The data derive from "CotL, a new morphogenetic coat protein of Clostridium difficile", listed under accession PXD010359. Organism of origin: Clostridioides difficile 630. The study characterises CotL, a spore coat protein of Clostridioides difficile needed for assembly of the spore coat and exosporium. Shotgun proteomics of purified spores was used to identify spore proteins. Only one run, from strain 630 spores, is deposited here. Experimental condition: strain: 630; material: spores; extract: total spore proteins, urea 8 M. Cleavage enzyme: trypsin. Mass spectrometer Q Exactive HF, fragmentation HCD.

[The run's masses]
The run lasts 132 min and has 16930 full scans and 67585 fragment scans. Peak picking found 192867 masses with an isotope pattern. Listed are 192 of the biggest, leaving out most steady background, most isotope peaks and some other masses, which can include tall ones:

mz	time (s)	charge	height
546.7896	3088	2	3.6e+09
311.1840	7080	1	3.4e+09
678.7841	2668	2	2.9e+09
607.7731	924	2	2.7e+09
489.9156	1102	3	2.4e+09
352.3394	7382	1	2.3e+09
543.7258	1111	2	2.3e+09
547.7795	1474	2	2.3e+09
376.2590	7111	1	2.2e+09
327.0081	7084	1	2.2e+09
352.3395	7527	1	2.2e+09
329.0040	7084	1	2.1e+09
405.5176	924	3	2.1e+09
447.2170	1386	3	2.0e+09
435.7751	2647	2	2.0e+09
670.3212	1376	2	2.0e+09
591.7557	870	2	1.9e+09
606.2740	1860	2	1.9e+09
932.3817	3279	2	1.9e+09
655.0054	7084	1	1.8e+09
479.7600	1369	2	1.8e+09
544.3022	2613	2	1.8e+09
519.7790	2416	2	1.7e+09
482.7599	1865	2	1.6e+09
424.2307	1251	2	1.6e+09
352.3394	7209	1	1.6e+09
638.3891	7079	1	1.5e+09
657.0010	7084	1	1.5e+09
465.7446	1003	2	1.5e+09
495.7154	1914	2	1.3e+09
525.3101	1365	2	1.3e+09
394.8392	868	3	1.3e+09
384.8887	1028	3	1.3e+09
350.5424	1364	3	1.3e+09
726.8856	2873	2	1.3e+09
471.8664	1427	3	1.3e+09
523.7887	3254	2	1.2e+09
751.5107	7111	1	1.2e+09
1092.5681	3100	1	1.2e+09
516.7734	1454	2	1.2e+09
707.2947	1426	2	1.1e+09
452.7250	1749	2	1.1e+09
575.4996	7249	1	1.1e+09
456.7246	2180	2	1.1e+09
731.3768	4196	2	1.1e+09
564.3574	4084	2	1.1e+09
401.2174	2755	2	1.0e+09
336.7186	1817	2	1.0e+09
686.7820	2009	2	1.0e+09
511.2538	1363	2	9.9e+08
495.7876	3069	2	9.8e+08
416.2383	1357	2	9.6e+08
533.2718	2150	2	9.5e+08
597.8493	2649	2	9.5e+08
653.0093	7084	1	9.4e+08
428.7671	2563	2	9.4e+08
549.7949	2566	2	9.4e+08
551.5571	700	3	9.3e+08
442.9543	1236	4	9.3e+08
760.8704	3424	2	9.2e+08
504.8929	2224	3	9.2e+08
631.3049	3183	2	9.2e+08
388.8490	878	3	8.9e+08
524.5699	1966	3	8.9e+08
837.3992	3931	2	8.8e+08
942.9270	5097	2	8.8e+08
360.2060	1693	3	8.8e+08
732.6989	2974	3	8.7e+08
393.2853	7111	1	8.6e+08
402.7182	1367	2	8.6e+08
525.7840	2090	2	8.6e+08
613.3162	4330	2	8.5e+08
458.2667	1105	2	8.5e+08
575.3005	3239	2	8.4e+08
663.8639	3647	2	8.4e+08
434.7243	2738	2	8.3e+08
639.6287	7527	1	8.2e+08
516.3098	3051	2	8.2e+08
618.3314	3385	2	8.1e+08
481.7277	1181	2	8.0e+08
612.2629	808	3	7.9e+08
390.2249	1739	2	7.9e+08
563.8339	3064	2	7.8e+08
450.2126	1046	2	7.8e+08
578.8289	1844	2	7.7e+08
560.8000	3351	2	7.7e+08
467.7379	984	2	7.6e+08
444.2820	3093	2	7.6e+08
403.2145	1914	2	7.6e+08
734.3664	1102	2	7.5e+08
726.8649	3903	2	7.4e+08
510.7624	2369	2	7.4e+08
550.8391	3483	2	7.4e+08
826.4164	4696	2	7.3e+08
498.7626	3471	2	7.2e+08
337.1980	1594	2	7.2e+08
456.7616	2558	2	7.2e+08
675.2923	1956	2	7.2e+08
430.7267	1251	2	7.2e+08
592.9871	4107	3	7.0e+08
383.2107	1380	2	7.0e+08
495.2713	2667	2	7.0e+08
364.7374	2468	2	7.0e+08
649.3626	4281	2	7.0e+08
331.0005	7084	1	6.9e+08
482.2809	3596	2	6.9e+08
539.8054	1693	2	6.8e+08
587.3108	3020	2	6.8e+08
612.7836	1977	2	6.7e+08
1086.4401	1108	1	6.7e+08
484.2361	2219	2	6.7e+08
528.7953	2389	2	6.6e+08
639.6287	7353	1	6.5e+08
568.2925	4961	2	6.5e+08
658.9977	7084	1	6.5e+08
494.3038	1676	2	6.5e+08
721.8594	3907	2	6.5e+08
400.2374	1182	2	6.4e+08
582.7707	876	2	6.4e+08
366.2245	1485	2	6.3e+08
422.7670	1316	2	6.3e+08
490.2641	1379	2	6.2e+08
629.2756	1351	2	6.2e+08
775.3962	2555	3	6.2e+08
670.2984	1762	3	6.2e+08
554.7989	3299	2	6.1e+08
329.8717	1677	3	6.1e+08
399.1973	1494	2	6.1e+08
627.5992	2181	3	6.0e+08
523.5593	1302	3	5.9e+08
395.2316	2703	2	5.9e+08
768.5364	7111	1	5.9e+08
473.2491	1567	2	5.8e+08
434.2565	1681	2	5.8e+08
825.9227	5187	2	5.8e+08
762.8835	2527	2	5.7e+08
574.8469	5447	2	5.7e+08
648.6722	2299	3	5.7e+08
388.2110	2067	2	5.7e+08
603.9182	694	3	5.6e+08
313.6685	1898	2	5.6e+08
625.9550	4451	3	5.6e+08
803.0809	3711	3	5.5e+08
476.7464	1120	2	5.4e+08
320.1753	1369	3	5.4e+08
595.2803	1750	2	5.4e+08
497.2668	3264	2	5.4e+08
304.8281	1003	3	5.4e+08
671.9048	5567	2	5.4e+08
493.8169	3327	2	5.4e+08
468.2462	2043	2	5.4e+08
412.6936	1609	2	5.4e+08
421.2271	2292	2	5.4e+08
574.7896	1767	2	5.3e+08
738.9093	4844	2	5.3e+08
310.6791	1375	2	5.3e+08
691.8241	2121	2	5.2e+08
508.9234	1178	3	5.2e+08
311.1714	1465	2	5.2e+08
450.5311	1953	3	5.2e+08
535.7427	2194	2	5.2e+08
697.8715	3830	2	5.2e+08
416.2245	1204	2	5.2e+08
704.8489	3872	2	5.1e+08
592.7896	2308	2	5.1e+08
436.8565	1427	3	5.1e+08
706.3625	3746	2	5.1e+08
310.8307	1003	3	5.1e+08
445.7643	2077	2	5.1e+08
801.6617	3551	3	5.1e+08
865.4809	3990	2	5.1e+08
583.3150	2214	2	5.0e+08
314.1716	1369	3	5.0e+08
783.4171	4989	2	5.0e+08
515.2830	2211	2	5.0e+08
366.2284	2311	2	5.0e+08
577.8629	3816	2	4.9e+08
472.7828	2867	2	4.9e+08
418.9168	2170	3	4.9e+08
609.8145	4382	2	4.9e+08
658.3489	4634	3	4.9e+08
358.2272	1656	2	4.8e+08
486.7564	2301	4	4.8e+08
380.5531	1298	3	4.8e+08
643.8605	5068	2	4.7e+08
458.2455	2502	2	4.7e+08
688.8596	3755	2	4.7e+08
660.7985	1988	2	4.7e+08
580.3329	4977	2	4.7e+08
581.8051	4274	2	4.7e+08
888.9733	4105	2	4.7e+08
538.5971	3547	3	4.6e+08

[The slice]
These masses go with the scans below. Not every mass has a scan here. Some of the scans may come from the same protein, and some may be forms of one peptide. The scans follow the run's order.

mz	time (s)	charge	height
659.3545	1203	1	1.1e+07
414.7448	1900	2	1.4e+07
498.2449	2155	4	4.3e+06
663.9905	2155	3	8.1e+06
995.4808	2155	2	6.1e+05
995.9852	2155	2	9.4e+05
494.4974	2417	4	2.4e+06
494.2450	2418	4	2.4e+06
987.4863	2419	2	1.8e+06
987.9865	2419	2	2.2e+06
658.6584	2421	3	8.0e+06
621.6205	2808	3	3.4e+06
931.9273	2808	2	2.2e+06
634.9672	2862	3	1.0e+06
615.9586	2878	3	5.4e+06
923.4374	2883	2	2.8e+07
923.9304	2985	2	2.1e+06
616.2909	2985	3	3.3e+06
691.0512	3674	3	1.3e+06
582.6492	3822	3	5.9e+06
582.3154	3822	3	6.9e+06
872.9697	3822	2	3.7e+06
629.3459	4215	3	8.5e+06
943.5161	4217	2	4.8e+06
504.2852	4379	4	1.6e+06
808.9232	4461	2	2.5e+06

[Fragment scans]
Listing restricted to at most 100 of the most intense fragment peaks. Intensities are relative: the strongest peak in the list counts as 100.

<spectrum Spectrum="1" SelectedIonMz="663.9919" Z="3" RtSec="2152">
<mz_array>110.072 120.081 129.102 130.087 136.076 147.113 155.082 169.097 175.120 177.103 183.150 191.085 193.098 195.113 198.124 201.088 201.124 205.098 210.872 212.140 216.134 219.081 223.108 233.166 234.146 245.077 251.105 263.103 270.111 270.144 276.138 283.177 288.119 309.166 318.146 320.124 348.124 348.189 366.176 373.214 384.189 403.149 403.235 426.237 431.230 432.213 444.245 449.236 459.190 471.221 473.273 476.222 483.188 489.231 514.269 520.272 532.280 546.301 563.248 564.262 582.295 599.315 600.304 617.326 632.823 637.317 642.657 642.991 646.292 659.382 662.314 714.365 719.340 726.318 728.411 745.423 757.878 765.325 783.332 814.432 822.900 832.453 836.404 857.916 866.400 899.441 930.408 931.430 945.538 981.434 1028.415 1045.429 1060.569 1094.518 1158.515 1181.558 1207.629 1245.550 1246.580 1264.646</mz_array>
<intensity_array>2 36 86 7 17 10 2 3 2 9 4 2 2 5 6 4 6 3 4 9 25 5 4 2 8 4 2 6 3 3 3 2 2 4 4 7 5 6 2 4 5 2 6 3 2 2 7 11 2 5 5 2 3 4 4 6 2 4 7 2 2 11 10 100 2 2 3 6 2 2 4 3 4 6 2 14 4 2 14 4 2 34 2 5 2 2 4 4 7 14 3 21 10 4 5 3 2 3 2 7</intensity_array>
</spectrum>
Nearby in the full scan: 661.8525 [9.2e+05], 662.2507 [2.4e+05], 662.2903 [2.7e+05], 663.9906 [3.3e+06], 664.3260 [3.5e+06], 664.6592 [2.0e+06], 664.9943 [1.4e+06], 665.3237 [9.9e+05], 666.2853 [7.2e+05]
Proposed peptides: {"KM[Oxidation]AESYGFDISKPATNSK": "secure, 99%"}
Source protein: Formate acetyltransferase (plfB, Q189V5)
Fragment assignments: 147.11 = y1 | 234.15 = y2 | 348.19 = y3 | 449.24 = y4 | 520.27 = y5 | 617.33 = y6 | 309.17 = y6++ | 745.42 = y7 | 373.21 = y7++ | 832.45 = y8 | 945.54 = y9 | 473.27 = y9++ | 1060.57 = y10 | 1207.63 = y11 | 1264.65 = y12 | 632.82 = y12++ | 714.37 = y13++ | 757.88 = y14++ | 857.92 = y16++ | 931.43 = y17++ | 276.14 = b2 | 476.22 = b4 | 563.25 = b5 | 726.32 = b6 | 783.33 = b7 | 930.41 = b8 | 1045.43 = b9 | 1158.52 = b10 | 1245.55 = b11 | 129.10 = y1-H2O | 130.09 = y1-NH3 | 216.13 = y2-H2O | 431.23 = y4-H2O | 432.21 = y4-NH3 | 599.32 = y6-H2O | 600.30 = y6-NH3 | 814.43 = y8-H2O | 899.44 = y17-CH4SO++ | 212.14 = b2-CH4SO | 283.18 = b3-CH4SO | 459.19 = b4-NH3 | 662.31 = b6-CH4SO | 719.34 = b7-CH4SO | 765.33 = b7-H2O | 866.40 = b8-CH4SO | 981.43 = b9-CH4SO | 1028.42 = b9-NH3 | 1094.52 = b10-CH4SO | 642.66 = p-CH4SO+++ | 169.10 = internal-PA | 177.10 = internal-GF-CO | 191.09 = internal-M[Oxidation]A-CO | 201.09 = internal-AE | 201.12 = internal-IS | 205.10 = internal-GF | 219.08 = internal-M[Oxidation]A | 223.11 = internal-SY-CO | 251.11 = internal-SY | 263.10 = internal-FD | 270.11 = internal-AES-H2O | 270.14 = internal-PAT | 288.12 = internal-AES | 320.12 = internal-GFD | 348.12 = internal-M[Oxidation]AE | 384.19 = internal-PATN | 444.25 = internal-DISK | 471.22 = internal-PATNS | 483.19 = internal-YGFD | 120.08 = imm F | 136.08 = imm Y | 642.99 = p-CH4SO+++ isotope

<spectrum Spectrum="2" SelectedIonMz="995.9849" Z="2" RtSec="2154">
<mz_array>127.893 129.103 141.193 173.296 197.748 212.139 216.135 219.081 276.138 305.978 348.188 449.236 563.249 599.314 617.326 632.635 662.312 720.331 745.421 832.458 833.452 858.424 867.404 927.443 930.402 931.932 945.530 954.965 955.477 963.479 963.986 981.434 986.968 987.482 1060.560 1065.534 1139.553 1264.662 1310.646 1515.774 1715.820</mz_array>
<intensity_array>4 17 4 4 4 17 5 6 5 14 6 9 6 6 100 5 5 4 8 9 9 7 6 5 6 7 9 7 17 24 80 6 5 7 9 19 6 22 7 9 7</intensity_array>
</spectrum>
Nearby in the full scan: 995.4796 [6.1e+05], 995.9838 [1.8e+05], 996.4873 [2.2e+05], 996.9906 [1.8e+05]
Proposed peptides: {"KM[Oxidation]AESYGFDISKPATNSK via the M+1 peak": "secure, 99%"}
Source protein: Formate acetyltransferase (plfB, Q189V5)
Fragment assignments: 348.19 = y3 | 449.24 = y4 | 617.33 = y6 | 745.42 = y7 | 832.46 = y8 | 945.53 = y9 | 1060.56 = y10 | 1264.66 = y12 | 276.14 = b2 | 563.25 = b5 | 930.40 = b8 | 129.10 = y1-H2O | 216.14 = y2-H2O | 599.31 = y6-H2O | 212.14 = b2-CH4SO | 662.31 = b6-CH4SO | 981.43 = b9-CH4SO | 963.48 = p-CH4SO++ | 986.97 = p-NH3++ | 963.99 = p-CH4SO++ isotope

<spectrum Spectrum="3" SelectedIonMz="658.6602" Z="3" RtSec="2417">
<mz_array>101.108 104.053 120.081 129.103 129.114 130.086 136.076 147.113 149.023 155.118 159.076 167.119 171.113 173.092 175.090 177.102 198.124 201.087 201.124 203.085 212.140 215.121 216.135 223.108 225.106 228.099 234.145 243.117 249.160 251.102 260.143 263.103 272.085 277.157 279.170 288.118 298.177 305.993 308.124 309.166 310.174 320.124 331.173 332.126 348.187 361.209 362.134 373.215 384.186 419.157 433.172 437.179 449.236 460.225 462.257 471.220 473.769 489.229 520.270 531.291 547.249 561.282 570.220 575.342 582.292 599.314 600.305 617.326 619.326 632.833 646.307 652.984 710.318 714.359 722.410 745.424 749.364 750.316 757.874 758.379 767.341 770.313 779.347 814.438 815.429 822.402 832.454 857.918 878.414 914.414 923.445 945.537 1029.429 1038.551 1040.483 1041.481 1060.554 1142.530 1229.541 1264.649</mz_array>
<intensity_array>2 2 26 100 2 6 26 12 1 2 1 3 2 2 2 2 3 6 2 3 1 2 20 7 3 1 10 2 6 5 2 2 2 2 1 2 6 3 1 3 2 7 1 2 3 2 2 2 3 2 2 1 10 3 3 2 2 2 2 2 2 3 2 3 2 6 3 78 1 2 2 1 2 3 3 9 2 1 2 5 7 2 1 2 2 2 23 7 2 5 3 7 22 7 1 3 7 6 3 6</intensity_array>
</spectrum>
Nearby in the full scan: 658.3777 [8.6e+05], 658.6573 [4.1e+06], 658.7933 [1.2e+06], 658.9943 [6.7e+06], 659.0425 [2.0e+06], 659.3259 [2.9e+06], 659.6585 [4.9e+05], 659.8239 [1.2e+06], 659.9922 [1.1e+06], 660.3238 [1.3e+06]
Relative to scan 1, this peptide measures about 16.00 Da lighter. Recurring here: scan 1's y8, y9, y10, y12, y12++, y13++, y14++ and y16++. Moved by the same mass: that scan's b2 to 260.14, b4 to 460.23, b5 to 547.25, b6 to 710.32, b7 to 767.34.
Proposed peptides: {"KMAESYGFDISKPATNSK": "secure, 99%"}
Source protein: Formate acetyltransferase (plfB, Q189V5)
Fragment assignments: 147.11 = y1 | 234.15 = y2 | 348.19 = y3 | 449.24 = y4 | 520.27 = y5 | 617.33 = y6 | 309.17 = y6++ | 745.42 = y7 | 373.22 = y7++ | 832.45 = y8 | 945.54 = y9 | 1060.55 = y10 | 1264.65 = y12 | 632.83 = y12++ | 714.36 = y13++ | 757.87 = y14++ | 822.40 = y15++ | 857.92 = y16++ | 923.45 = y17++ | 260.14 = b2 | 460.23 = b4 | 547.25 = b5 | 710.32 = b6 | 767.34 = b7 | 914.41 = b8 | 1029.43 = b9 | 1142.53 = b10 | 1229.54 = b11 | 129.10 = y1-H2O | 130.09 = y1-NH3 | 216.14 = y2-H2O | 599.31 = y6-H2O | 600.31 = y6-NH3 | 814.44 = y8-H2O | 815.43 = y8-NH3 | 749.36 = y14-NH3++ | 243.12 = b2-NH3 | 750.32 = b7-NH3 | 101.11 = a1 | 652.98 = p-NH3+++ | 173.09 = internal-AT | 175.09 = internal-MA-CO | 201.09 = internal-AE | 201.12 = internal-IS | 203.09 = internal-MA | 223.11 = internal-SY-CO | 251.10 = internal-SY | 263.10 = internal-FD | 288.12 = internal-AES | 308.12 = internal-SYG | 320.12 = internal-GFD | 332.13 = internal-MAE | 384.19 = internal-PATN | 419.16 = internal-MAES | 471.22 = internal-PATNS | 104.05 = imm M | 120.08 = imm F | 136.08 = imm Y

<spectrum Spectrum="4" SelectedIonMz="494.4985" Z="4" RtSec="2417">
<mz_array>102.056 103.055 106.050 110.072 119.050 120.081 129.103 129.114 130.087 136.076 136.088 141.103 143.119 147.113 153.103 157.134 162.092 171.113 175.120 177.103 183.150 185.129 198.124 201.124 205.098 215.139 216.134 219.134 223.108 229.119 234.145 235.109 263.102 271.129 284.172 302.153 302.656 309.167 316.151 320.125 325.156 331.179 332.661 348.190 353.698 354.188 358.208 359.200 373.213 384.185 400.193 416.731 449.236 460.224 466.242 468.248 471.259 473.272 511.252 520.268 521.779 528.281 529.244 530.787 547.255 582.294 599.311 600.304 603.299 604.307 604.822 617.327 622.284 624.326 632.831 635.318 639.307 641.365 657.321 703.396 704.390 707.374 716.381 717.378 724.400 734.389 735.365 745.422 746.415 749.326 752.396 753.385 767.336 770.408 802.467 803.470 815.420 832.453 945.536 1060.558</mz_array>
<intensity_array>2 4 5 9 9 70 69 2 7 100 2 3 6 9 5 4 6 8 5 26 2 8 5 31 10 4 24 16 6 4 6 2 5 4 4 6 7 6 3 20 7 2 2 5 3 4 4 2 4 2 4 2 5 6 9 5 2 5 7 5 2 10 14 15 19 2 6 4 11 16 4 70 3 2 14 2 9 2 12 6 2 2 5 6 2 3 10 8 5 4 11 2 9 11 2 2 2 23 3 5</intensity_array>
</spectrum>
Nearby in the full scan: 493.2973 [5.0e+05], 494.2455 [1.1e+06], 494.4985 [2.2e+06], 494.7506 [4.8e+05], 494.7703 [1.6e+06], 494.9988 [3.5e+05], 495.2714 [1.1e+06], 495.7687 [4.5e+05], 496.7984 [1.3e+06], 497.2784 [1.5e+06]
Proposed peptides: {"KMAESYGFDISKPATNSK via the M+1 peak": "secure, 99%"}
Source protein: Formate acetyltransferase (plfB, Q189V5)
Fragment assignments: 147.11 = y1 | 234.15 = y2 | 348.19 = y3 | 449.24 = y4 | 520.27 = y5 | 617.33 = y6 | 309.17 = y6++ | 745.42 = y7 | 373.21 = y7++ | 832.45 = y8 | 416.73 = y8++ | 945.54 = y9 | 473.27 = y9++ | 1060.56 = y10 | 530.79 = y10++ | 632.83 = y12++ | 331.18 = b3 | 460.22 = b4 | 547.26 = b5 | 767.34 = b7 | 129.10 = y1-H2O | 130.09 = y1-NH3 | 216.13 = y2-H2O | 599.31 = y6-H2O | 600.30 = y6-NH3 | 815.42 = y8-NH3 | 521.78 = y10-H2O++ | 529.24 = b5-H2O | 749.33 = b7-H2O | 177.10 = internal-GF-CO | 201.12 = internal-IS | 205.10 = internal-GF | 229.12 = internal-DI | 235.11 = internal-FD-CO | 263.10 = internal-FD | 316.15 = internal-DIS | 320.13 = internal-GFD | 384.19 = internal-PATN | 102.06 = imm E | 120.08 = imm F | 136.08 = imm Y

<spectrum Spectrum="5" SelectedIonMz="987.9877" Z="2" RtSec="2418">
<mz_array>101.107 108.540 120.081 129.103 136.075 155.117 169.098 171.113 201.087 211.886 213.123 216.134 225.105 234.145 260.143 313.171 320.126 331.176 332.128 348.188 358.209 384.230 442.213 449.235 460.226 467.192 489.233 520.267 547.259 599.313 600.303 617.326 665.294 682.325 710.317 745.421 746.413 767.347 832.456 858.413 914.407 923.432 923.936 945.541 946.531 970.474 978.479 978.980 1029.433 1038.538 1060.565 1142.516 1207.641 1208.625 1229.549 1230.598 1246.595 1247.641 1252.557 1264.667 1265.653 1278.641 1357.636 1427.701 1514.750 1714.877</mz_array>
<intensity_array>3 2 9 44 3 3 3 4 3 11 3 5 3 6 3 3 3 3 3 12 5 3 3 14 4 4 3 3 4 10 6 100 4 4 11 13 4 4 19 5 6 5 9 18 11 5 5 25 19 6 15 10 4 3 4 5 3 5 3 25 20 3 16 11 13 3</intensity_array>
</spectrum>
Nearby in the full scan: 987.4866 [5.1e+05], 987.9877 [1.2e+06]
Proposed peptides: {"KMAESYGFDISKPATNSK via the M+1 peak": "secure, 99%"}
Source protein: Formate acetyltransferase (plfB, Q189V5)
Fragment assignments: 234.15 = y2 | 348.19 = y3 | 449.24 = y4 | 520.27 = y5 | 617.33 = y6 | 745.42 = y7 | 832.46 = y8 | 945.54 = y9 | 1060.57 = y10 | 1207.64 = y11 | 1264.67 = y12 | 1427.70 = y13 | 1514.75 = y14 | 923.43 = y17++ | 260.14 = b2 | 331.18 = b3 | 460.23 = b4 | 547.26 = b5 | 710.32 = b6 | 767.35 = b7 | 914.41 = b8 | 1029.43 = b9 | 1142.52 = b10 | 1229.55 = b11 | 1357.64 = b12 | 129.10 = y1-H2O | 216.13 = y2-H2O | 599.31 = y6-H2O | 600.30 = y6-NH3 | 1247.64 = y12-NH3 | 313.17 = b3-H2O | 442.21 = b4-H2O | 101.11 = a1 | 682.33 = a6 | 978.48 = p-H2O++ | 978.98 = p-NH3++ | 169.10 = internal-PA | 201.09 = internal-AE | 320.13 = internal-GFD | 332.13 = internal-MAE | 120.08 = imm F | 136.08 = imm Y | 923.94 = y17++ isotope

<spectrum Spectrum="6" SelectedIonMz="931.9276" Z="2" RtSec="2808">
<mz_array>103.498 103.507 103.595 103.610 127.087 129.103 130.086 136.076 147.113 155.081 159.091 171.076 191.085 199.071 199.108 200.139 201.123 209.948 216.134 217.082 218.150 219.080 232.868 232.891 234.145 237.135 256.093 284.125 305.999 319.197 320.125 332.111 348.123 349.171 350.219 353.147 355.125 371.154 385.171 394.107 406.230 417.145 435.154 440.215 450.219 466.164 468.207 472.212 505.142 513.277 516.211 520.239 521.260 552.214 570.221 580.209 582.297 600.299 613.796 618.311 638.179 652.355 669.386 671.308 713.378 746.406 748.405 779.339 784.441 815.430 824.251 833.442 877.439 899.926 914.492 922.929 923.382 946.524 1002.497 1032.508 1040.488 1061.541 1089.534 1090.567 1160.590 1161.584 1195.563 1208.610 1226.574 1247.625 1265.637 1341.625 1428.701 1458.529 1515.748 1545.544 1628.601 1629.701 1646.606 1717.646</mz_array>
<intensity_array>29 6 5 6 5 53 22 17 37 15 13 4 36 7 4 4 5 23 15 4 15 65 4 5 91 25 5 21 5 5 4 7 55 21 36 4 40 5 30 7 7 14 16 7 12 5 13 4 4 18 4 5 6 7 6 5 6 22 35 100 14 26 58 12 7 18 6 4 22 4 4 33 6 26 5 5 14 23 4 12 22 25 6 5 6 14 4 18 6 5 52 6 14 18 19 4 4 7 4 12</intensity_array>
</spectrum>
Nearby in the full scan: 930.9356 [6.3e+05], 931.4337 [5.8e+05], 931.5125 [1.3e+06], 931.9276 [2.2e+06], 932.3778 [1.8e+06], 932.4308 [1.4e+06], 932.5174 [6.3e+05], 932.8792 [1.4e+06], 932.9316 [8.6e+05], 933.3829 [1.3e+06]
Against scan 1, the neutral mass is about 127.11 Da lighter. The peaks in common include that scan's y1 and y2. Moved by the same mass: scan 1's y7 to 618.31 (y6 here).
Proposed peptides: {"M[Oxidation]AESYGFDISKPATN[Deamidated]SK": "secure, 99%"}
Source protein: Formate acetyltransferase (plfB, Q189V5)
Fragment assignments: 147.11 = y1 | 234.15 = y2 | 349.17 = y3 | 450.22 = y4 | 521.26 = y5 | 618.31 = y6 | 746.41 = y7 | 833.44 = y8 | 946.52 = y9 | 1061.54 = y10 | 1208.61 = y11 | 1265.64 = y12 | 1428.70 = y13 | 1515.75 = y14 | 219.08 = b2 | 348.12 = b3 | 435.15 = b4 | 1629.70 = b15 | 129.10 = y1-H2O | 130.09 = y1-NH3 | 216.13 = y2-H2O | 600.30 = y6-H2O | 815.43 = y8-H2O | 1247.63 = y12-H2O | 155.08 = b2-CH4SO | 284.13 = b3-CH4SO | 371.15 = b4-CH4SO | 417.15 = b4-H2O | 580.21 = b5-H2O | 191.09 = a2 | 320.13 = a3 | 899.93 = p-CH4SO++ | 922.93 = p-H2O++ | 199.07 = internal-ES-H2O | 201.12 = internal-IS | 217.08 = internal-ES | 385.17 = internal-PATN[Deamidated] | 136.08 = imm Y

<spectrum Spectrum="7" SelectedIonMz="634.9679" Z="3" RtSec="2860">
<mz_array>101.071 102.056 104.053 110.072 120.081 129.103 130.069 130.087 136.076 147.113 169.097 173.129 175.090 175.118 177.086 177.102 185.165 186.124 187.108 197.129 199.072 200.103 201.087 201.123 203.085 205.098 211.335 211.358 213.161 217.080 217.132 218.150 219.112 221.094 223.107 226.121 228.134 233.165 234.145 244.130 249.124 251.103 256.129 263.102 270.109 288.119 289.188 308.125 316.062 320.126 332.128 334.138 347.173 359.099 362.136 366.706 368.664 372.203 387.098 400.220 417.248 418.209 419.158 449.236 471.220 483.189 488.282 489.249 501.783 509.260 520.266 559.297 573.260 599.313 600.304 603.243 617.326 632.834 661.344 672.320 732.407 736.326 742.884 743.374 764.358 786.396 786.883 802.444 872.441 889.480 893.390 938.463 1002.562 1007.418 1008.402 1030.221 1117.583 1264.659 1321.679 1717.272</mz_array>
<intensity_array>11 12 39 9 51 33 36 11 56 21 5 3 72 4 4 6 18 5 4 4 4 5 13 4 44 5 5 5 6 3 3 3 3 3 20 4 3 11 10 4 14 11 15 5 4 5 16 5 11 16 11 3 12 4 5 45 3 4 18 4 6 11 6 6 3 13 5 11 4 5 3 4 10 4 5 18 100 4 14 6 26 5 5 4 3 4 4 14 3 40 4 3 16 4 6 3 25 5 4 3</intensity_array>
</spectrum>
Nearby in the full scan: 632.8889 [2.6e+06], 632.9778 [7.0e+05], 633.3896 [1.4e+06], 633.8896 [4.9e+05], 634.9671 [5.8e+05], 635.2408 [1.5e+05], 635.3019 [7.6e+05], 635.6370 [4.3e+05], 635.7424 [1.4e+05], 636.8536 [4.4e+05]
Against scan 3, this peptide measures about 71.08 Da lighter. Recurring here: scan 3's y1, y2, y4, y5 and y6.
Proposed peptides: {"MAESYGFDISK[Carbamidomethyl]PATNSK": "probable, 90%"}
Source protein: Formate acetyltransferase (plfB, Q189V5)
Fragment assignments: 147.11 = y1 | 234.15 = y2 | 449.24 = y4 | 520.27 = y5 | 617.33 = y6 | 802.44 = y7 | 889.48 = y8 | 1002.56 = y9 | 501.78 = y9++ | 1117.58 = y10 | 559.30 = y10++ | 1264.66 = y11 | 632.83 = y11++ | 1321.68 = y12 | 661.34 = y12++ | 742.88 = y13++ | 786.40 = y14++ | 203.09 = b2 | 332.13 = b3 | 419.16 = b4 | 129.10 = y1-H2O | 130.09 = y1-NH3 | 599.31 = y6-H2O | 600.30 = y6-NH3 | 872.44 = y8-NH3 | 175.09 = a2 | 169.10 = internal-PA | 173.13 = internal-IS-CO | 177.10 = internal-GF-CO | 199.07 = internal-ES-H2O | 201.09 = internal-AE | 201.12 = internal-IS | 205.10 = internal-GF | 217.08 = internal-ES | 221.09 = internal-YG | 223.11 = internal-SY-CO | 251.10 = internal-SY | 263.10 = internal-FD | 270.11 = internal-AES-H2O | 288.12 = internal-AES | 308.13 = internal-SYG | 320.13 = internal-GFD | 471.22 = internal-PATNS | 483.19 = internal-YGFD | 102.06 = imm E | 104.05 = imm M | 120.08 = imm F | 136.08 = imm Y

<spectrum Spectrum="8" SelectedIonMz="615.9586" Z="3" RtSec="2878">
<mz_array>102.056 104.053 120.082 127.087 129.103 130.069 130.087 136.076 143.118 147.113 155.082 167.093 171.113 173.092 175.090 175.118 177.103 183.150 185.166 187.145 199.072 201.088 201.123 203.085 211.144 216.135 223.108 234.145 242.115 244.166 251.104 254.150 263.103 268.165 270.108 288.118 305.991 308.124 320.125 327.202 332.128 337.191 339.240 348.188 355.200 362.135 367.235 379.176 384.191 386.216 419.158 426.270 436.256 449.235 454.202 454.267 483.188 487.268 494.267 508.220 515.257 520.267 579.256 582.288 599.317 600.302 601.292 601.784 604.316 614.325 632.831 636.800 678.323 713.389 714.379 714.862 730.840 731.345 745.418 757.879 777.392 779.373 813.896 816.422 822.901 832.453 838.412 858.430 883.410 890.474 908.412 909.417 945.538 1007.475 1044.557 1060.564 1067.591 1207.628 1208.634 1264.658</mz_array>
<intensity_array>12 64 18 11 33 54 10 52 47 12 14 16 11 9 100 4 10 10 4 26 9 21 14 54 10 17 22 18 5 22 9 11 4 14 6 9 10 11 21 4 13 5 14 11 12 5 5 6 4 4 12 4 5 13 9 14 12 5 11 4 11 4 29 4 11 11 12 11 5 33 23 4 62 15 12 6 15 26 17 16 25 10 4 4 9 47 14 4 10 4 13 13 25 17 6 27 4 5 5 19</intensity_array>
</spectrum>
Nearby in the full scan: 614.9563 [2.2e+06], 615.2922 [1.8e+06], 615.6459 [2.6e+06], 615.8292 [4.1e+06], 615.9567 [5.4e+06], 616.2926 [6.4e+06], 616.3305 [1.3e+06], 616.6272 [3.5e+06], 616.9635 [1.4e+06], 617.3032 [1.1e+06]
Against scan 7, the neutral mass is about 57.03 Da lighter. Recurring here: scan 7's b2, b3, b4, y1, y2, y4 and y5. Moved by the same mass: scan 7's y7 to 745.42, y8 to 832.45, y9 to 945.54, y10 to 1060.56, y11 to 1207.63.
Proposed peptides: {"MAESYGFDISKPATNSK": "secure, 99%"}
Source protein: Formate acetyltransferase (plfB, Q189V5)
Fragment assignments: 147.11 = y1 | 234.15 = y2 | 348.19 = y3 | 449.24 = y4 | 520.27 = y5 | 745.42 = y7 | 832.45 = y8 | 945.54 = y9 | 1060.56 = y10 | 1207.63 = y11 | 604.32 = y11++ | 1264.66 = y12 | 632.83 = y12++ | 757.88 = y14++ | 203.09 = b2 | 332.13 = b3 | 419.16 = b4 | 129.10 = y1-H2O | 130.09 = y1-NH3 | 216.14 = y2-H2O | 599.32 = y6-H2O | 600.30 = y6-NH3 | 175.09 = a2 | 270.11 = internal-AES-H2O | 288.12 = internal-AES | 308.12 = internal-SYG | 320.13 = internal-GFD | 426.27 = internal-ISKP | 483.19 = internal-YGFD | 102.06 = imm E | 104.05 = imm M | 120.08 = imm F | 136.08 = imm Y | 1208.63 = y11 isotope

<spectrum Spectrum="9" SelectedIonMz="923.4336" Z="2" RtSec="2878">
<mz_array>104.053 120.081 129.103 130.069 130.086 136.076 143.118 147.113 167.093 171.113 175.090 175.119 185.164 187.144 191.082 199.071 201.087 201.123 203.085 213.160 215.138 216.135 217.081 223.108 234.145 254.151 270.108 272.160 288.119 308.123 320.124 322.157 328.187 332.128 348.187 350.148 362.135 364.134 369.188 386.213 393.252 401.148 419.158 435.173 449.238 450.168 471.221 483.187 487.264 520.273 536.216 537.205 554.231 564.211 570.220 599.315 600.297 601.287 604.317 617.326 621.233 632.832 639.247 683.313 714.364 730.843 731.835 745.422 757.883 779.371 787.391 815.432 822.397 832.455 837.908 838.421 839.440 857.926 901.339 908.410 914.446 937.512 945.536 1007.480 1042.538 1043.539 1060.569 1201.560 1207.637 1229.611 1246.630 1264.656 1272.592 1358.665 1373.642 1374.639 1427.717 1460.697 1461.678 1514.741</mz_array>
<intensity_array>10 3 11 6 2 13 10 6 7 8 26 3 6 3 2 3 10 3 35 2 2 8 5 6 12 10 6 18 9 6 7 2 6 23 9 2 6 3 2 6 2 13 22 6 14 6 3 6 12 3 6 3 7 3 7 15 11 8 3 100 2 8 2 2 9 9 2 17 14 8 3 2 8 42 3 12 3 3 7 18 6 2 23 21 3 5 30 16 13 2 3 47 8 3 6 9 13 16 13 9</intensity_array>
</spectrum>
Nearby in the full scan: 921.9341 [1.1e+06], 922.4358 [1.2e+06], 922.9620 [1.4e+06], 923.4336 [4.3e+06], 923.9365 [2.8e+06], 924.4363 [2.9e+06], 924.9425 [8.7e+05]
The same neutral mass as scan 8, in a different charge state and at about the same time. Shared peaks include scan 8's y8, y9, y10, y11, y11++, y12, y12++ and y14++.
Proposed peptides: {"MAESYGFDISKPATNSK": "secure, 99%"}
Source protein: Formate acetyltransferase (plfB, Q189V5)
Fragment assignments: 147.11 = y1 | 234.15 = y2 | 348.19 = y3 | 449.24 = y4 | 520.27 = y5 | 617.33 = y6 | 745.42 = y7 | 832.46 = y8 | 945.54 = y9 | 1060.57 = y10 | 1207.64 = y11 | 604.32 = y11++ | 1264.66 = y12 | 632.83 = y12++ | 1427.72 = y13 | 714.36 = y13++ | 1514.74 = y14 | 757.88 = y14++ | 822.40 = y15++ | 857.93 = y16++ | 203.09 = b2 | 332.13 = b3 | 419.16 = b4 | 639.25 = b6 | 901.34 = b8 | 129.10 = y1-H2O | 130.09 = y1-NH3 | 216.14 = y2-H2O | 599.32 = y6-H2O | 600.30 = y6-NH3 | 815.43 = y8-NH3 | 1043.54 = y10-NH3 | 1246.63 = y12-H2O | 401.15 = b4-H2O | 564.21 = b5-H2O | 621.23 = b6-H2O | 175.09 = a2 | 914.45 = p-H2O++ | 199.07 = internal-ES-H2O | 201.09 = internal-AE | 201.12 = internal-IS | 217.08 = internal-ES | 270.11 = internal-AES-H2O | 288.12 = internal-AES | 308.12 = internal-SYG | 320.12 = internal-GFD | 471.22 = internal-PATNS | 483.19 = internal-YGFD | 104.05 = imm M | 120.08 = imm F | 136.08 = imm Y

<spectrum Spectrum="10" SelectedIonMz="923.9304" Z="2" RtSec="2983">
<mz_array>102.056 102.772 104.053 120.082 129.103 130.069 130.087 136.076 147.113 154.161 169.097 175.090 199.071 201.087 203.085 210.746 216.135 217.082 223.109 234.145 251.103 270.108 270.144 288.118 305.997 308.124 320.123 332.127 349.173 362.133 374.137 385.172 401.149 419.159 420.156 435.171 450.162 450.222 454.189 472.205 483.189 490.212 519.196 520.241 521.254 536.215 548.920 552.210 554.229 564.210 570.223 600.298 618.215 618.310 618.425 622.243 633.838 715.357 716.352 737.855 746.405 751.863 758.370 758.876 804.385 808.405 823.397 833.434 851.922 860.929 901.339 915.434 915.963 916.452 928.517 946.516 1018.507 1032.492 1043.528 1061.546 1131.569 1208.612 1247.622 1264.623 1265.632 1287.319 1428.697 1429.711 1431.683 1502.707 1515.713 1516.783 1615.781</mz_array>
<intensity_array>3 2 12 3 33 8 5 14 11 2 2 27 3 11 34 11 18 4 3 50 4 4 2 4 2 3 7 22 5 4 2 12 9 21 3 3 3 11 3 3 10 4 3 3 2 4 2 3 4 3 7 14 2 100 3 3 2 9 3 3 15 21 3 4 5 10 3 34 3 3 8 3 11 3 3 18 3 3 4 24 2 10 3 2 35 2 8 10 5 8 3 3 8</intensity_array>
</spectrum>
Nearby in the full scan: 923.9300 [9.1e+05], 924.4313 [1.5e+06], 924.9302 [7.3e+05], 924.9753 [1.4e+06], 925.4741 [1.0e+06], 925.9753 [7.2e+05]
Against scan 8, this peptide measures about 0.99 Da heavier. Shared peaks include that scan's b2, b3, b4, y1 and y2. Moved by the same mass: that scan's y3 to 349.17, y4 to 450.22, y5 to 521.25, y7 to 746.41, y8 to 833.43.
Proposed peptides: {"MAESYGFDISKPATN[Deamidated]SK": "secure, 99%"}
Source protein: Formate acetyltransferase (plfB, Q189V5)
Fragment assignments: 147.11 = y1 | 234.15 = y2 | 349.17 = y3 | 450.22 = y4 | 521.25 = y5 | 618.31 = y6 | 746.41 = y7 | 833.43 = y8 | 946.52 = y9 | 1061.55 = y10 | 1208.61 = y11 | 1265.63 = y12 | 1428.70 = y13 | 1515.71 = y14 | 758.37 = y14++ | 203.09 = b2 | 332.13 = b3 | 419.16 = b4 | 901.34 = b8 | 129.10 = y1-H2O | 130.09 = y1-NH3 | 216.14 = y2-H2O | 600.30 = y6-H2O | 928.52 = y9-H2O | 1043.53 = y10-H2O | 1247.62 = y12-H2O | 401.15 = b4-H2O | 564.21 = b5-H2O | 175.09 = a2 | 169.10 = internal-PA | 199.07 = internal-ES-H2O | 201.09 = internal-AE | 217.08 = internal-ES | 223.11 = internal-SY-CO | 251.10 = internal-SY | 270.11 = internal-AES-H2O | 270.14 = internal-PAT | 288.12 = internal-AES | 308.12 = internal-SYG | 320.12 = internal-GFD | 385.17 = internal-PATN[Deamidated] | 472.21 = internal-PATN[Deamidated]S | 483.19 = internal-YGFD | 102.06 = imm E | 104.05 = imm M | 120.08 = imm F | 136.08 = imm Y | 758.88 = y14++ isotope | 1429.71 = y13 isotope

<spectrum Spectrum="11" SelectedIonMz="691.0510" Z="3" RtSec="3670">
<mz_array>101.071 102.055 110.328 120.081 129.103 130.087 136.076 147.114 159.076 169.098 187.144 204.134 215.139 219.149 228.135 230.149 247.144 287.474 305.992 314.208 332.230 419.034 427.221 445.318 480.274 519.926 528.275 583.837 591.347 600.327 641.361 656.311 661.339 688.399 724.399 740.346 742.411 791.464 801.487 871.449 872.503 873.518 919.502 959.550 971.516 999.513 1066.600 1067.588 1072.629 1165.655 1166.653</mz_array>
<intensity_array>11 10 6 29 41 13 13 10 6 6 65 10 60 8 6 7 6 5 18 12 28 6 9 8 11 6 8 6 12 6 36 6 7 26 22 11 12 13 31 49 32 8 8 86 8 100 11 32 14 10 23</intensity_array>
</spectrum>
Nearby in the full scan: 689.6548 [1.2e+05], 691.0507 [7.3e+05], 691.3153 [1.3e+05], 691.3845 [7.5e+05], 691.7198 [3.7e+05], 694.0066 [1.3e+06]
Proposed peptides: {"LREEITEQISALNELK[Carbamidomethyl]K": "favoured, 75%"}
Source protein: Formate acetyltransferase (plfB, Q189V5), if the peptide is right
Fragment assignments: 147.11 = y1 | 332.23 = y2 | 445.32 = y3 | 688.40 = y5 | 801.49 = y6 | 872.50 = y7 | 959.55 = y8 | 480.27 = y8++ | 1072.63 = y9 | 528.28 = b4 | 641.36 = b5 | 742.41 = b6 | 871.45 = b7 | 999.51 = b8 | 600.33 = b10++ | 129.10 = y1-H2O | 130.09 = y1-NH3 | 724.40 = b6-H2O | 427.22 = b7-H2O++ | 971.52 = a8 | 159.08 = internal-SA | 187.14 = internal-IT-CO | 215.14 = internal-IT | 228.14 = internal-LN | 101.07 = imm Q | 102.06 = imm E

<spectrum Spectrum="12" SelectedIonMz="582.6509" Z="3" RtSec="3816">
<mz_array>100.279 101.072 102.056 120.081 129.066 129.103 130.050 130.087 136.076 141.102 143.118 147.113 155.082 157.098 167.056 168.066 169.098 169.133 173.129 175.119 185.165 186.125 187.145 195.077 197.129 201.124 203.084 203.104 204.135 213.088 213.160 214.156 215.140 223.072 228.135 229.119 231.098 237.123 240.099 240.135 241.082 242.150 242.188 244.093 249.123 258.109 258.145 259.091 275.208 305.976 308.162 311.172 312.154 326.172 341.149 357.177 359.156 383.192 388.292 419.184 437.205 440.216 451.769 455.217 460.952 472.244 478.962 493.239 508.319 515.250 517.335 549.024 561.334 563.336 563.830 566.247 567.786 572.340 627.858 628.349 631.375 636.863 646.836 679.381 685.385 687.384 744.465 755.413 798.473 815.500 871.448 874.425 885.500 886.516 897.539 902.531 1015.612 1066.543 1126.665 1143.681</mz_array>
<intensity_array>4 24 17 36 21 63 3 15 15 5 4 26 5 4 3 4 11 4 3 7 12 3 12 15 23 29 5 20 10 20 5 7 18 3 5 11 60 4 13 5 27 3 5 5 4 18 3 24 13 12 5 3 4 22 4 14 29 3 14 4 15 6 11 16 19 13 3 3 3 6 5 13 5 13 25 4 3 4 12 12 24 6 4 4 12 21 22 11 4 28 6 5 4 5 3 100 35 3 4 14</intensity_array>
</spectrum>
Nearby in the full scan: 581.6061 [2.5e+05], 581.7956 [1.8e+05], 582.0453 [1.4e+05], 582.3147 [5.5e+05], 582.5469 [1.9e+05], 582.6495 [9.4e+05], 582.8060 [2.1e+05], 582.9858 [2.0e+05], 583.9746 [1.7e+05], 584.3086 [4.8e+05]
Proposed peptides: {"EEITEQISALNELKK via the M+1 peak": "secure, 99%"}
Source protein: Formate acetyltransferase (plfB, Q189V5)
Fragment assignments: 147.11 = y1 | 275.21 = y2 | 388.29 = y3 | 517.34 = y4 | 631.38 = y5 | 744.47 = y6 | 815.50 = y7 | 902.53 = y8 | 451.77 = y8++ | 1015.61 = y9 | 1143.68 = y10 | 572.34 = y10++ | 636.86 = y11++ | 687.38 = y12++ | 259.09 = b2 | 129.10 = y1-H2O | 130.09 = y1-NH3 | 798.47 = y7-NH3 | 885.50 = y8-NH3 | 563.34 = y10-H2O++ | 563.83 = y10-NH3++ | 627.86 = y11-H2O++ | 628.35 = y11-NH3++ | 241.08 = b2-H2O | 455.22 = b4-H2O | 102.06 = a1 | 231.10 = a2 | 173.13 = internal-IS-CO | 187.15 = internal-IT-CO | 197.13 = internal-IT-H2O | 201.12 = internal-IS | 214.16 = internal-QI-CO | 215.14 = internal-IT | 228.14 = internal-LN | 240.10 = internal-EQ-H2O | 242.15 = internal-QI | 242.19 = internal-LK | 244.09 = internal-NE | 258.11 = internal-EQ | 357.18 = internal-LNE | 359.16 = internal-TEQ | 472.24 = internal-ITEQ | 101.07 = imm Q

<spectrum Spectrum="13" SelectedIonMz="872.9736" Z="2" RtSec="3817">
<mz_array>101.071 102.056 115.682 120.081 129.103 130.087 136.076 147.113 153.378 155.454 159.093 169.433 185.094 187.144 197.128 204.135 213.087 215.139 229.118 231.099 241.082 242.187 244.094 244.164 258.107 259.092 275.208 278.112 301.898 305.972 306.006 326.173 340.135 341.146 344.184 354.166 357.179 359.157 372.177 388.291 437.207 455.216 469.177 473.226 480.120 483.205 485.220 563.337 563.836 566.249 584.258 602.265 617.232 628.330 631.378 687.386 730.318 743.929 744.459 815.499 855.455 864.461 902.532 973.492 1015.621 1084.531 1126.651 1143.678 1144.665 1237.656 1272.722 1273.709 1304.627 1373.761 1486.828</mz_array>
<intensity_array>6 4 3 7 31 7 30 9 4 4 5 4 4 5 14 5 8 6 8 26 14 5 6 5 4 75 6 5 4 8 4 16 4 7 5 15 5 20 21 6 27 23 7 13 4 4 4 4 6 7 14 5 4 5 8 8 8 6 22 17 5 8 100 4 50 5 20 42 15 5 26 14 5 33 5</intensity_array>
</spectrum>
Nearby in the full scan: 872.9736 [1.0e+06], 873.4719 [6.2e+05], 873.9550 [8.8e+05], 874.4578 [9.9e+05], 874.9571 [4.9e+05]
Proposed peptides: {"EEITEQISALNELKK": "secure, 99%"}
Source protein: Formate acetyltransferase (plfB, Q189V5)
Fragment assignments: 147.11 = y1 | 275.21 = y2 | 388.29 = y3 | 631.38 = y5 | 744.46 = y6 | 815.50 = y7 | 902.53 = y8 | 1015.62 = y9 | 1143.68 = y10 | 1272.72 = y11 | 1373.76 = y12 | 687.39 = y12++ | 743.93 = y13++ | 259.09 = b2 | 372.18 = b3 | 473.23 = b4 | 602.27 = b5 | 730.32 = b6 | 129.10 = y1-H2O | 130.09 = y1-NH3 | 1126.65 = y10-NH3 | 563.34 = y10-H2O++ | 241.08 = b2-H2O | 354.17 = b3-H2O | 455.22 = b4-H2O | 584.26 = b5-H2O | 102.06 = a1 | 231.10 = a2 | 344.18 = a3 | 864.46 = p-NH3++ | 187.14 = internal-IT-CO | 197.13 = internal-IT-H2O | 215.14 = internal-IT | 242.19 = internal-LK | 244.09 = internal-NE | 258.11 = internal-EQ | 341.15 = internal-TEQ-H2O | 357.18 = internal-LNE | 359.16 = internal-TEQ | 101.07 = imm Q | 563.84 = y10-H2O++ isotope

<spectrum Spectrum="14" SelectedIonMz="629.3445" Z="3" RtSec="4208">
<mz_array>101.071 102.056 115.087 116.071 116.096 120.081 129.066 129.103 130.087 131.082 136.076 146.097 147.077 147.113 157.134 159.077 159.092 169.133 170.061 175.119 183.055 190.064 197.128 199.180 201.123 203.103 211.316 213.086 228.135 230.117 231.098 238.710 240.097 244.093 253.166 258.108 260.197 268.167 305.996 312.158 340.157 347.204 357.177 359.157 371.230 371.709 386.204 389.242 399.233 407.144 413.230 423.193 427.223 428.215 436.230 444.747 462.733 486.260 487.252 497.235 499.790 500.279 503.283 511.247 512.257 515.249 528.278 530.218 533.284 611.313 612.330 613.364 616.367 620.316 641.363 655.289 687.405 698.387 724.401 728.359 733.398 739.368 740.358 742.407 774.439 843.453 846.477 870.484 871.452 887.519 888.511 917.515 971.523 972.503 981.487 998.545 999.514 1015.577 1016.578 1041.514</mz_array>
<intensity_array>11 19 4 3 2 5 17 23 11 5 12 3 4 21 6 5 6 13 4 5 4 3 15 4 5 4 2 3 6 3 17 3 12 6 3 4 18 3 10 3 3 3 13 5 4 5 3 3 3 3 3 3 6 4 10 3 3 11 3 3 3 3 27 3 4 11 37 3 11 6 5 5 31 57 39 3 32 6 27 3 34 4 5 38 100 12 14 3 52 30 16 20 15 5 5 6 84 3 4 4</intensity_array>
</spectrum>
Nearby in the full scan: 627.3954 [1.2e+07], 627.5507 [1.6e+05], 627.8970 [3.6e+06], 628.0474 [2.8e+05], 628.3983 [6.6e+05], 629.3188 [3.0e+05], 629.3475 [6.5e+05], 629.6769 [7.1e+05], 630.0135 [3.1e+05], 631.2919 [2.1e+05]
Proposed peptides: {"LREEITEQISALNELK": "secure, 99%"}
Source protein: Formate acetyltransferase (plfB, Q189V5)
Fragment assignments: 147.11 = y1 | 260.20 = y2 | 389.24 = y3 | 503.28 = y4 | 616.37 = y5 | 687.41 = y6 | 774.44 = y7 | 887.52 = y8 | 1015.58 = y9 | 399.23 = b3 | 528.28 = b4 | 641.36 = b5 | 742.41 = b6 | 371.71 = b6++ | 871.45 = b7 | 436.23 = b7++ | 999.51 = b8 | 129.10 = y1-H2O | 130.09 = y1-NH3 | 371.23 = y3-H2O | 486.26 = y4-NH3 | 998.55 = y9-NH3 | 253.17 = b2-NH3 | 511.25 = b4-NH3 | 724.40 = b6-H2O | 427.22 = b7-H2O++ | 613.36 = a5 | 843.45 = a7 | 971.52 = a8 | 131.08 = internal-SA-CO | 159.08 = internal-SA | 201.12 = internal-IS | 203.10 = internal-TE-CO | 213.09 = internal-TE-H2O | 228.14 = internal-LN | 231.10 = internal-TE | 240.10 = internal-EQ-H2O | 244.09 = internal-NE | 258.11 = internal-EQ | 357.18 = internal-LNE | 359.16 = internal-TEQ | 386.20 = internal-SALN | 428.22 = internal-ALNE | 101.07 = imm Q | 102.06 = imm E | 1016.58 = y9 isotope
Likely interfering peptide: EGKDKDTPVALISWATR (3+, m/z 629.67): 175.12 = y1 | 347.20 = y3 | 533.28 = y4 | 620.32 = y5 | 733.40 = y6 | 917.52 = y8

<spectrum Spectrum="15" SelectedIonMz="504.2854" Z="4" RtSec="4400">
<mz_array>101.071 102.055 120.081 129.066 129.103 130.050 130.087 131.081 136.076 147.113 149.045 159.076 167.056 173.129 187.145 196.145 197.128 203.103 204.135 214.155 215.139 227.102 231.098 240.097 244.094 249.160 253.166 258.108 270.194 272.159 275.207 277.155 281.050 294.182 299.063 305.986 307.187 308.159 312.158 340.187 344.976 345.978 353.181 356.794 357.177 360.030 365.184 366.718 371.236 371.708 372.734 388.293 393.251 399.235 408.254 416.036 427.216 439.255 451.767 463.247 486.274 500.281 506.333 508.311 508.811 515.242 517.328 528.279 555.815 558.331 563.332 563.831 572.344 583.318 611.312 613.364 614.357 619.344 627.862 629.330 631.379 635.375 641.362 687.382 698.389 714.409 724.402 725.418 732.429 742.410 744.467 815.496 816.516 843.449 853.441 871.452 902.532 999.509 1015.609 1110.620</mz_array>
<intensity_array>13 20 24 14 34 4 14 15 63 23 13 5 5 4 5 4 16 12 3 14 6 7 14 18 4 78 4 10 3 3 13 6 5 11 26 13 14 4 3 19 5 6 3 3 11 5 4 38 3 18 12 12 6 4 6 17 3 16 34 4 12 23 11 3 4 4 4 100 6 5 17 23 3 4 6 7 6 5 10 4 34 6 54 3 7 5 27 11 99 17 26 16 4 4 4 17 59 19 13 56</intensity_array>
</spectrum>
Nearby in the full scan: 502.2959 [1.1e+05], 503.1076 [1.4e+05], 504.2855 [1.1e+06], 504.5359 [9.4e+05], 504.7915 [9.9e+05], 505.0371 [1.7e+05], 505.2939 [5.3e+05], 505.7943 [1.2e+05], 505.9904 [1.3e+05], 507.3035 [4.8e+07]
Compared with scan 14, the neutral mass is about 128.10 Da heavier. The peaks in common include scan 14's b3, b4, b5, b6, b6++, b7, b8 and y1. Shifted by that mass: scan 14's y2 to 388.29 (y3 here), y4 to 631.38 (y5 here), y5 to 744.47 (y6 here), y6 to 815.50 (y7 here), y7 to 902.53 (y8 here).
Proposed peptides: {"LREEITEQISALNELKK": "secure, 99%"}
Source protein: Formate acetyltransferase (plfB, Q189V5)
Fragment assignments: 147.11 = y1 | 275.21 = y2 | 388.29 = y3 | 517.33 = y4 | 631.38 = y5 | 744.47 = y6 | 372.73 = y6++ | 815.50 = y7 | 408.25 = y7++ | 902.53 = y8 | 451.77 = y8++ | 1015.61 = y9 | 508.31 = y9++ | 572.34 = y10++ | 687.38 = y12++ | 270.19 = b2 | 399.24 = b3 | 528.28 = b4 | 641.36 = b5 | 742.41 = b6 | 371.71 = b6++ | 871.45 = b7 | 999.51 = b8 | 129.10 = y1-H2O | 130.09 = y1-NH3 | 613.36 = y5-H2O | 614.36 = y5-NH3 | 307.19 = y5-H2O++ | 563.33 = y10-H2O++ | 563.83 = y10-NH3++ | 627.86 = y11-H2O++ | 253.17 = b2-NH3 | 724.40 = b6-H2O | 853.44 = b7-H2O | 371.24 = a3 | 500.28 = a4 | 131.08 = internal-SA-CO | 159.08 = internal-SA | 187.15 = internal-IT-CO | 197.13 = internal-IT-H2O | 203.10 = internal-TE-CO | 215.14 = internal-IT | 231.10 = internal-TE | 240.10 = internal-EQ-H2O | 244.09 = internal-NE | 258.11 = internal-EQ | 272.16 = internal-ISA | 357.18 = internal-LNE | 101.07 = imm Q | 102.06 = imm E | 508.81 = y9++ isotope

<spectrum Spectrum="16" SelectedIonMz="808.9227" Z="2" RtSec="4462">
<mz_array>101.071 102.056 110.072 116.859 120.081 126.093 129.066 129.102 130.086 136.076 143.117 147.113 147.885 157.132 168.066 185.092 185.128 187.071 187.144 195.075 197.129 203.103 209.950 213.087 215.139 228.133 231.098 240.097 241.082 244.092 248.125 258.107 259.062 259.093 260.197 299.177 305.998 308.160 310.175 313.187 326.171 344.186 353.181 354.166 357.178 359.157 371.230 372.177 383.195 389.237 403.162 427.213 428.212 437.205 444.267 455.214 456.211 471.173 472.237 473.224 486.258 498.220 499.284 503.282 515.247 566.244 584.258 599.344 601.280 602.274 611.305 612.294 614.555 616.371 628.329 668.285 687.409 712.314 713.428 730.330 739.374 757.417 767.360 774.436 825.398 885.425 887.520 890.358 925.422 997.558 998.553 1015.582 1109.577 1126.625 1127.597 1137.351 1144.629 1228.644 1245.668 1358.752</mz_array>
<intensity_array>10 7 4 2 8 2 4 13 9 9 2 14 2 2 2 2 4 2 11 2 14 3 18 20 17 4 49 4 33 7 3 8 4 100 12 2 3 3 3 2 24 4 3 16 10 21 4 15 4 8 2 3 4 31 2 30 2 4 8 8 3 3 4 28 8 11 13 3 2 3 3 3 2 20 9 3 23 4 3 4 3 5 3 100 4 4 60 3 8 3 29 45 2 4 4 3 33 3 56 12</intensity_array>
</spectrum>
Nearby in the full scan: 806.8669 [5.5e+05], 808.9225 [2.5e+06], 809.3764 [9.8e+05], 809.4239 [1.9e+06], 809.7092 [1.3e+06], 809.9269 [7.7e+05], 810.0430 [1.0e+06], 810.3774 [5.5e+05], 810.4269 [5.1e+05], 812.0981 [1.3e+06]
Against scan 13, this peptide measures about 128.10 Da lighter. Recurring here: scan 13's b2, b3, b4, b5, b6 and y1. Shifted by that mass: that scan's y3 to 260.20 (y2 here), y5 to 503.28 (y4 here), y6 to 616.37 (y5 here), y7 to 687.41 (y6 here), y8 to 774.44 (y7 here).
Proposed peptides: {"EEITEQISALNELK": "secure, 99%"}
Source protein: Formate acetyltransferase (plfB, Q189V5)
Fragment assignments: 147.11 = y1 | 260.20 = y2 | 389.24 = y3 | 503.28 = y4 | 616.37 = y5 | 687.41 = y6 | 774.44 = y7 | 887.52 = y8 | 444.27 = y8++ | 1015.58 = y9 | 1144.63 = y10 | 1245.67 = y11 | 1358.75 = y12 | 259.09 = b2 | 372.18 = b3 | 473.22 = b4 | 602.27 = b5 | 730.33 = b6 | 129.10 = y1-H2O | 130.09 = y1-NH3 | 371.23 = y3-H2O | 486.26 = y4-NH3 | 599.34 = y5-NH3 | 757.42 = y7-NH3 | 997.56 = y9-H2O | 998.55 = y9-NH3 | 499.28 = y9-H2O++ | 1126.63 = y10-H2O | 1127.60 = y10-NH3 | 1228.64 = y11-NH3 | 241.08 = b2-H2O | 354.17 = b3-H2O | 455.21 = b4-H2O | 584.26 = b5-H2O | 712.31 = b6-H2O | 825.40 = b7-H2O | 102.06 = a1 | 231.10 = a2 | 344.19 = a3 | 157.13 = internal-AL-CO | 185.13 = internal-AL | 187.14 = internal-IT-CO | 197.13 = internal-IT-H2O | 215.14 = internal-IT | 228.13 = internal-LN | 240.10 = internal-EQ-H2O | 244.09 = internal-NE | 258.11 = internal-EQ | 357.18 = internal-LNE | 359.16 = internal-TEQ | 428.21 = internal-ALNE | 472.24 = internal-ITEQ | 101.07 = imm Q

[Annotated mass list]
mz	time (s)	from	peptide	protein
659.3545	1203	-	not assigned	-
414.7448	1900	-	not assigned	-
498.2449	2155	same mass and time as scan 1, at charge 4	KM[Oxidation]AESYGFDISKPATNSK	plfB
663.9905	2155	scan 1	KM[Oxidation]AESYGFDISKPATNSK	plfB
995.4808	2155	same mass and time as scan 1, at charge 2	KM[Oxidation]AESYGFDISKPATNSK	plfB
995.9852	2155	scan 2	KM[Oxidation]AESYGFDISKPATNSK via the M+1 peak	plfB
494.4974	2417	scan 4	KMAESYGFDISKPATNSK via the M+1 peak	plfB
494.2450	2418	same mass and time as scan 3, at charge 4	KMAESYGFDISKPATNSK	plfB
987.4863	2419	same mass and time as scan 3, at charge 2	KMAESYGFDISKPATNSK	plfB
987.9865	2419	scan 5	KMAESYGFDISKPATNSK via the M+1 peak	plfB
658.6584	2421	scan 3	KMAESYGFDISKPATNSK	plfB
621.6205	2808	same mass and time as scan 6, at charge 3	M[Oxidation]AESYGFDISKPATN[Deamidated]SK	plfB
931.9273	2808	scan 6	M[Oxidation]AESYGFDISKPATN[Deamidated]SK	plfB
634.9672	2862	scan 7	MAESYGFDISK[Carbamidomethyl]PATNSK	plfB
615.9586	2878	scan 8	MAESYGFDISKPATNSK	plfB
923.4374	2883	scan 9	MAESYGFDISKPATNSK	plfB
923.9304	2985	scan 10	MAESYGFDISKPATN[Deamidated]SK	plfB
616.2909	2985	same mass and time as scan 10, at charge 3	MAESYGFDISKPATN[Deamidated]SK	plfB
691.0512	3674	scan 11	LREEITEQISALNELK[Carbamidomethyl]K (uncertain)	plfB, if the peptide is right
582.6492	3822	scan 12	EEITEQISALNELKK via the M+1 peak	plfB
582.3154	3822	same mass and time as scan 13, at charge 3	EEITEQISALNELKK	plfB
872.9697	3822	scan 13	EEITEQISALNELKK	plfB
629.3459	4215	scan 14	LREEITEQISALNELK	plfB
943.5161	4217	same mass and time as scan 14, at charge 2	LREEITEQISALNELK	plfB
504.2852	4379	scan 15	LREEITEQISALNELKK	plfB
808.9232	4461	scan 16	EEITEQISALNELK	plfB

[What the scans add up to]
- Scans 1, 2, 3, 4, 5, 6, 7, 8, 9, 10, 12, 13, 14, 15 and 16: 6 peptides of Formate acetyltransferase (plfB, Q189V5). These scans cover residues 208-241 of its 743 residues. Scan 11 may belong here too.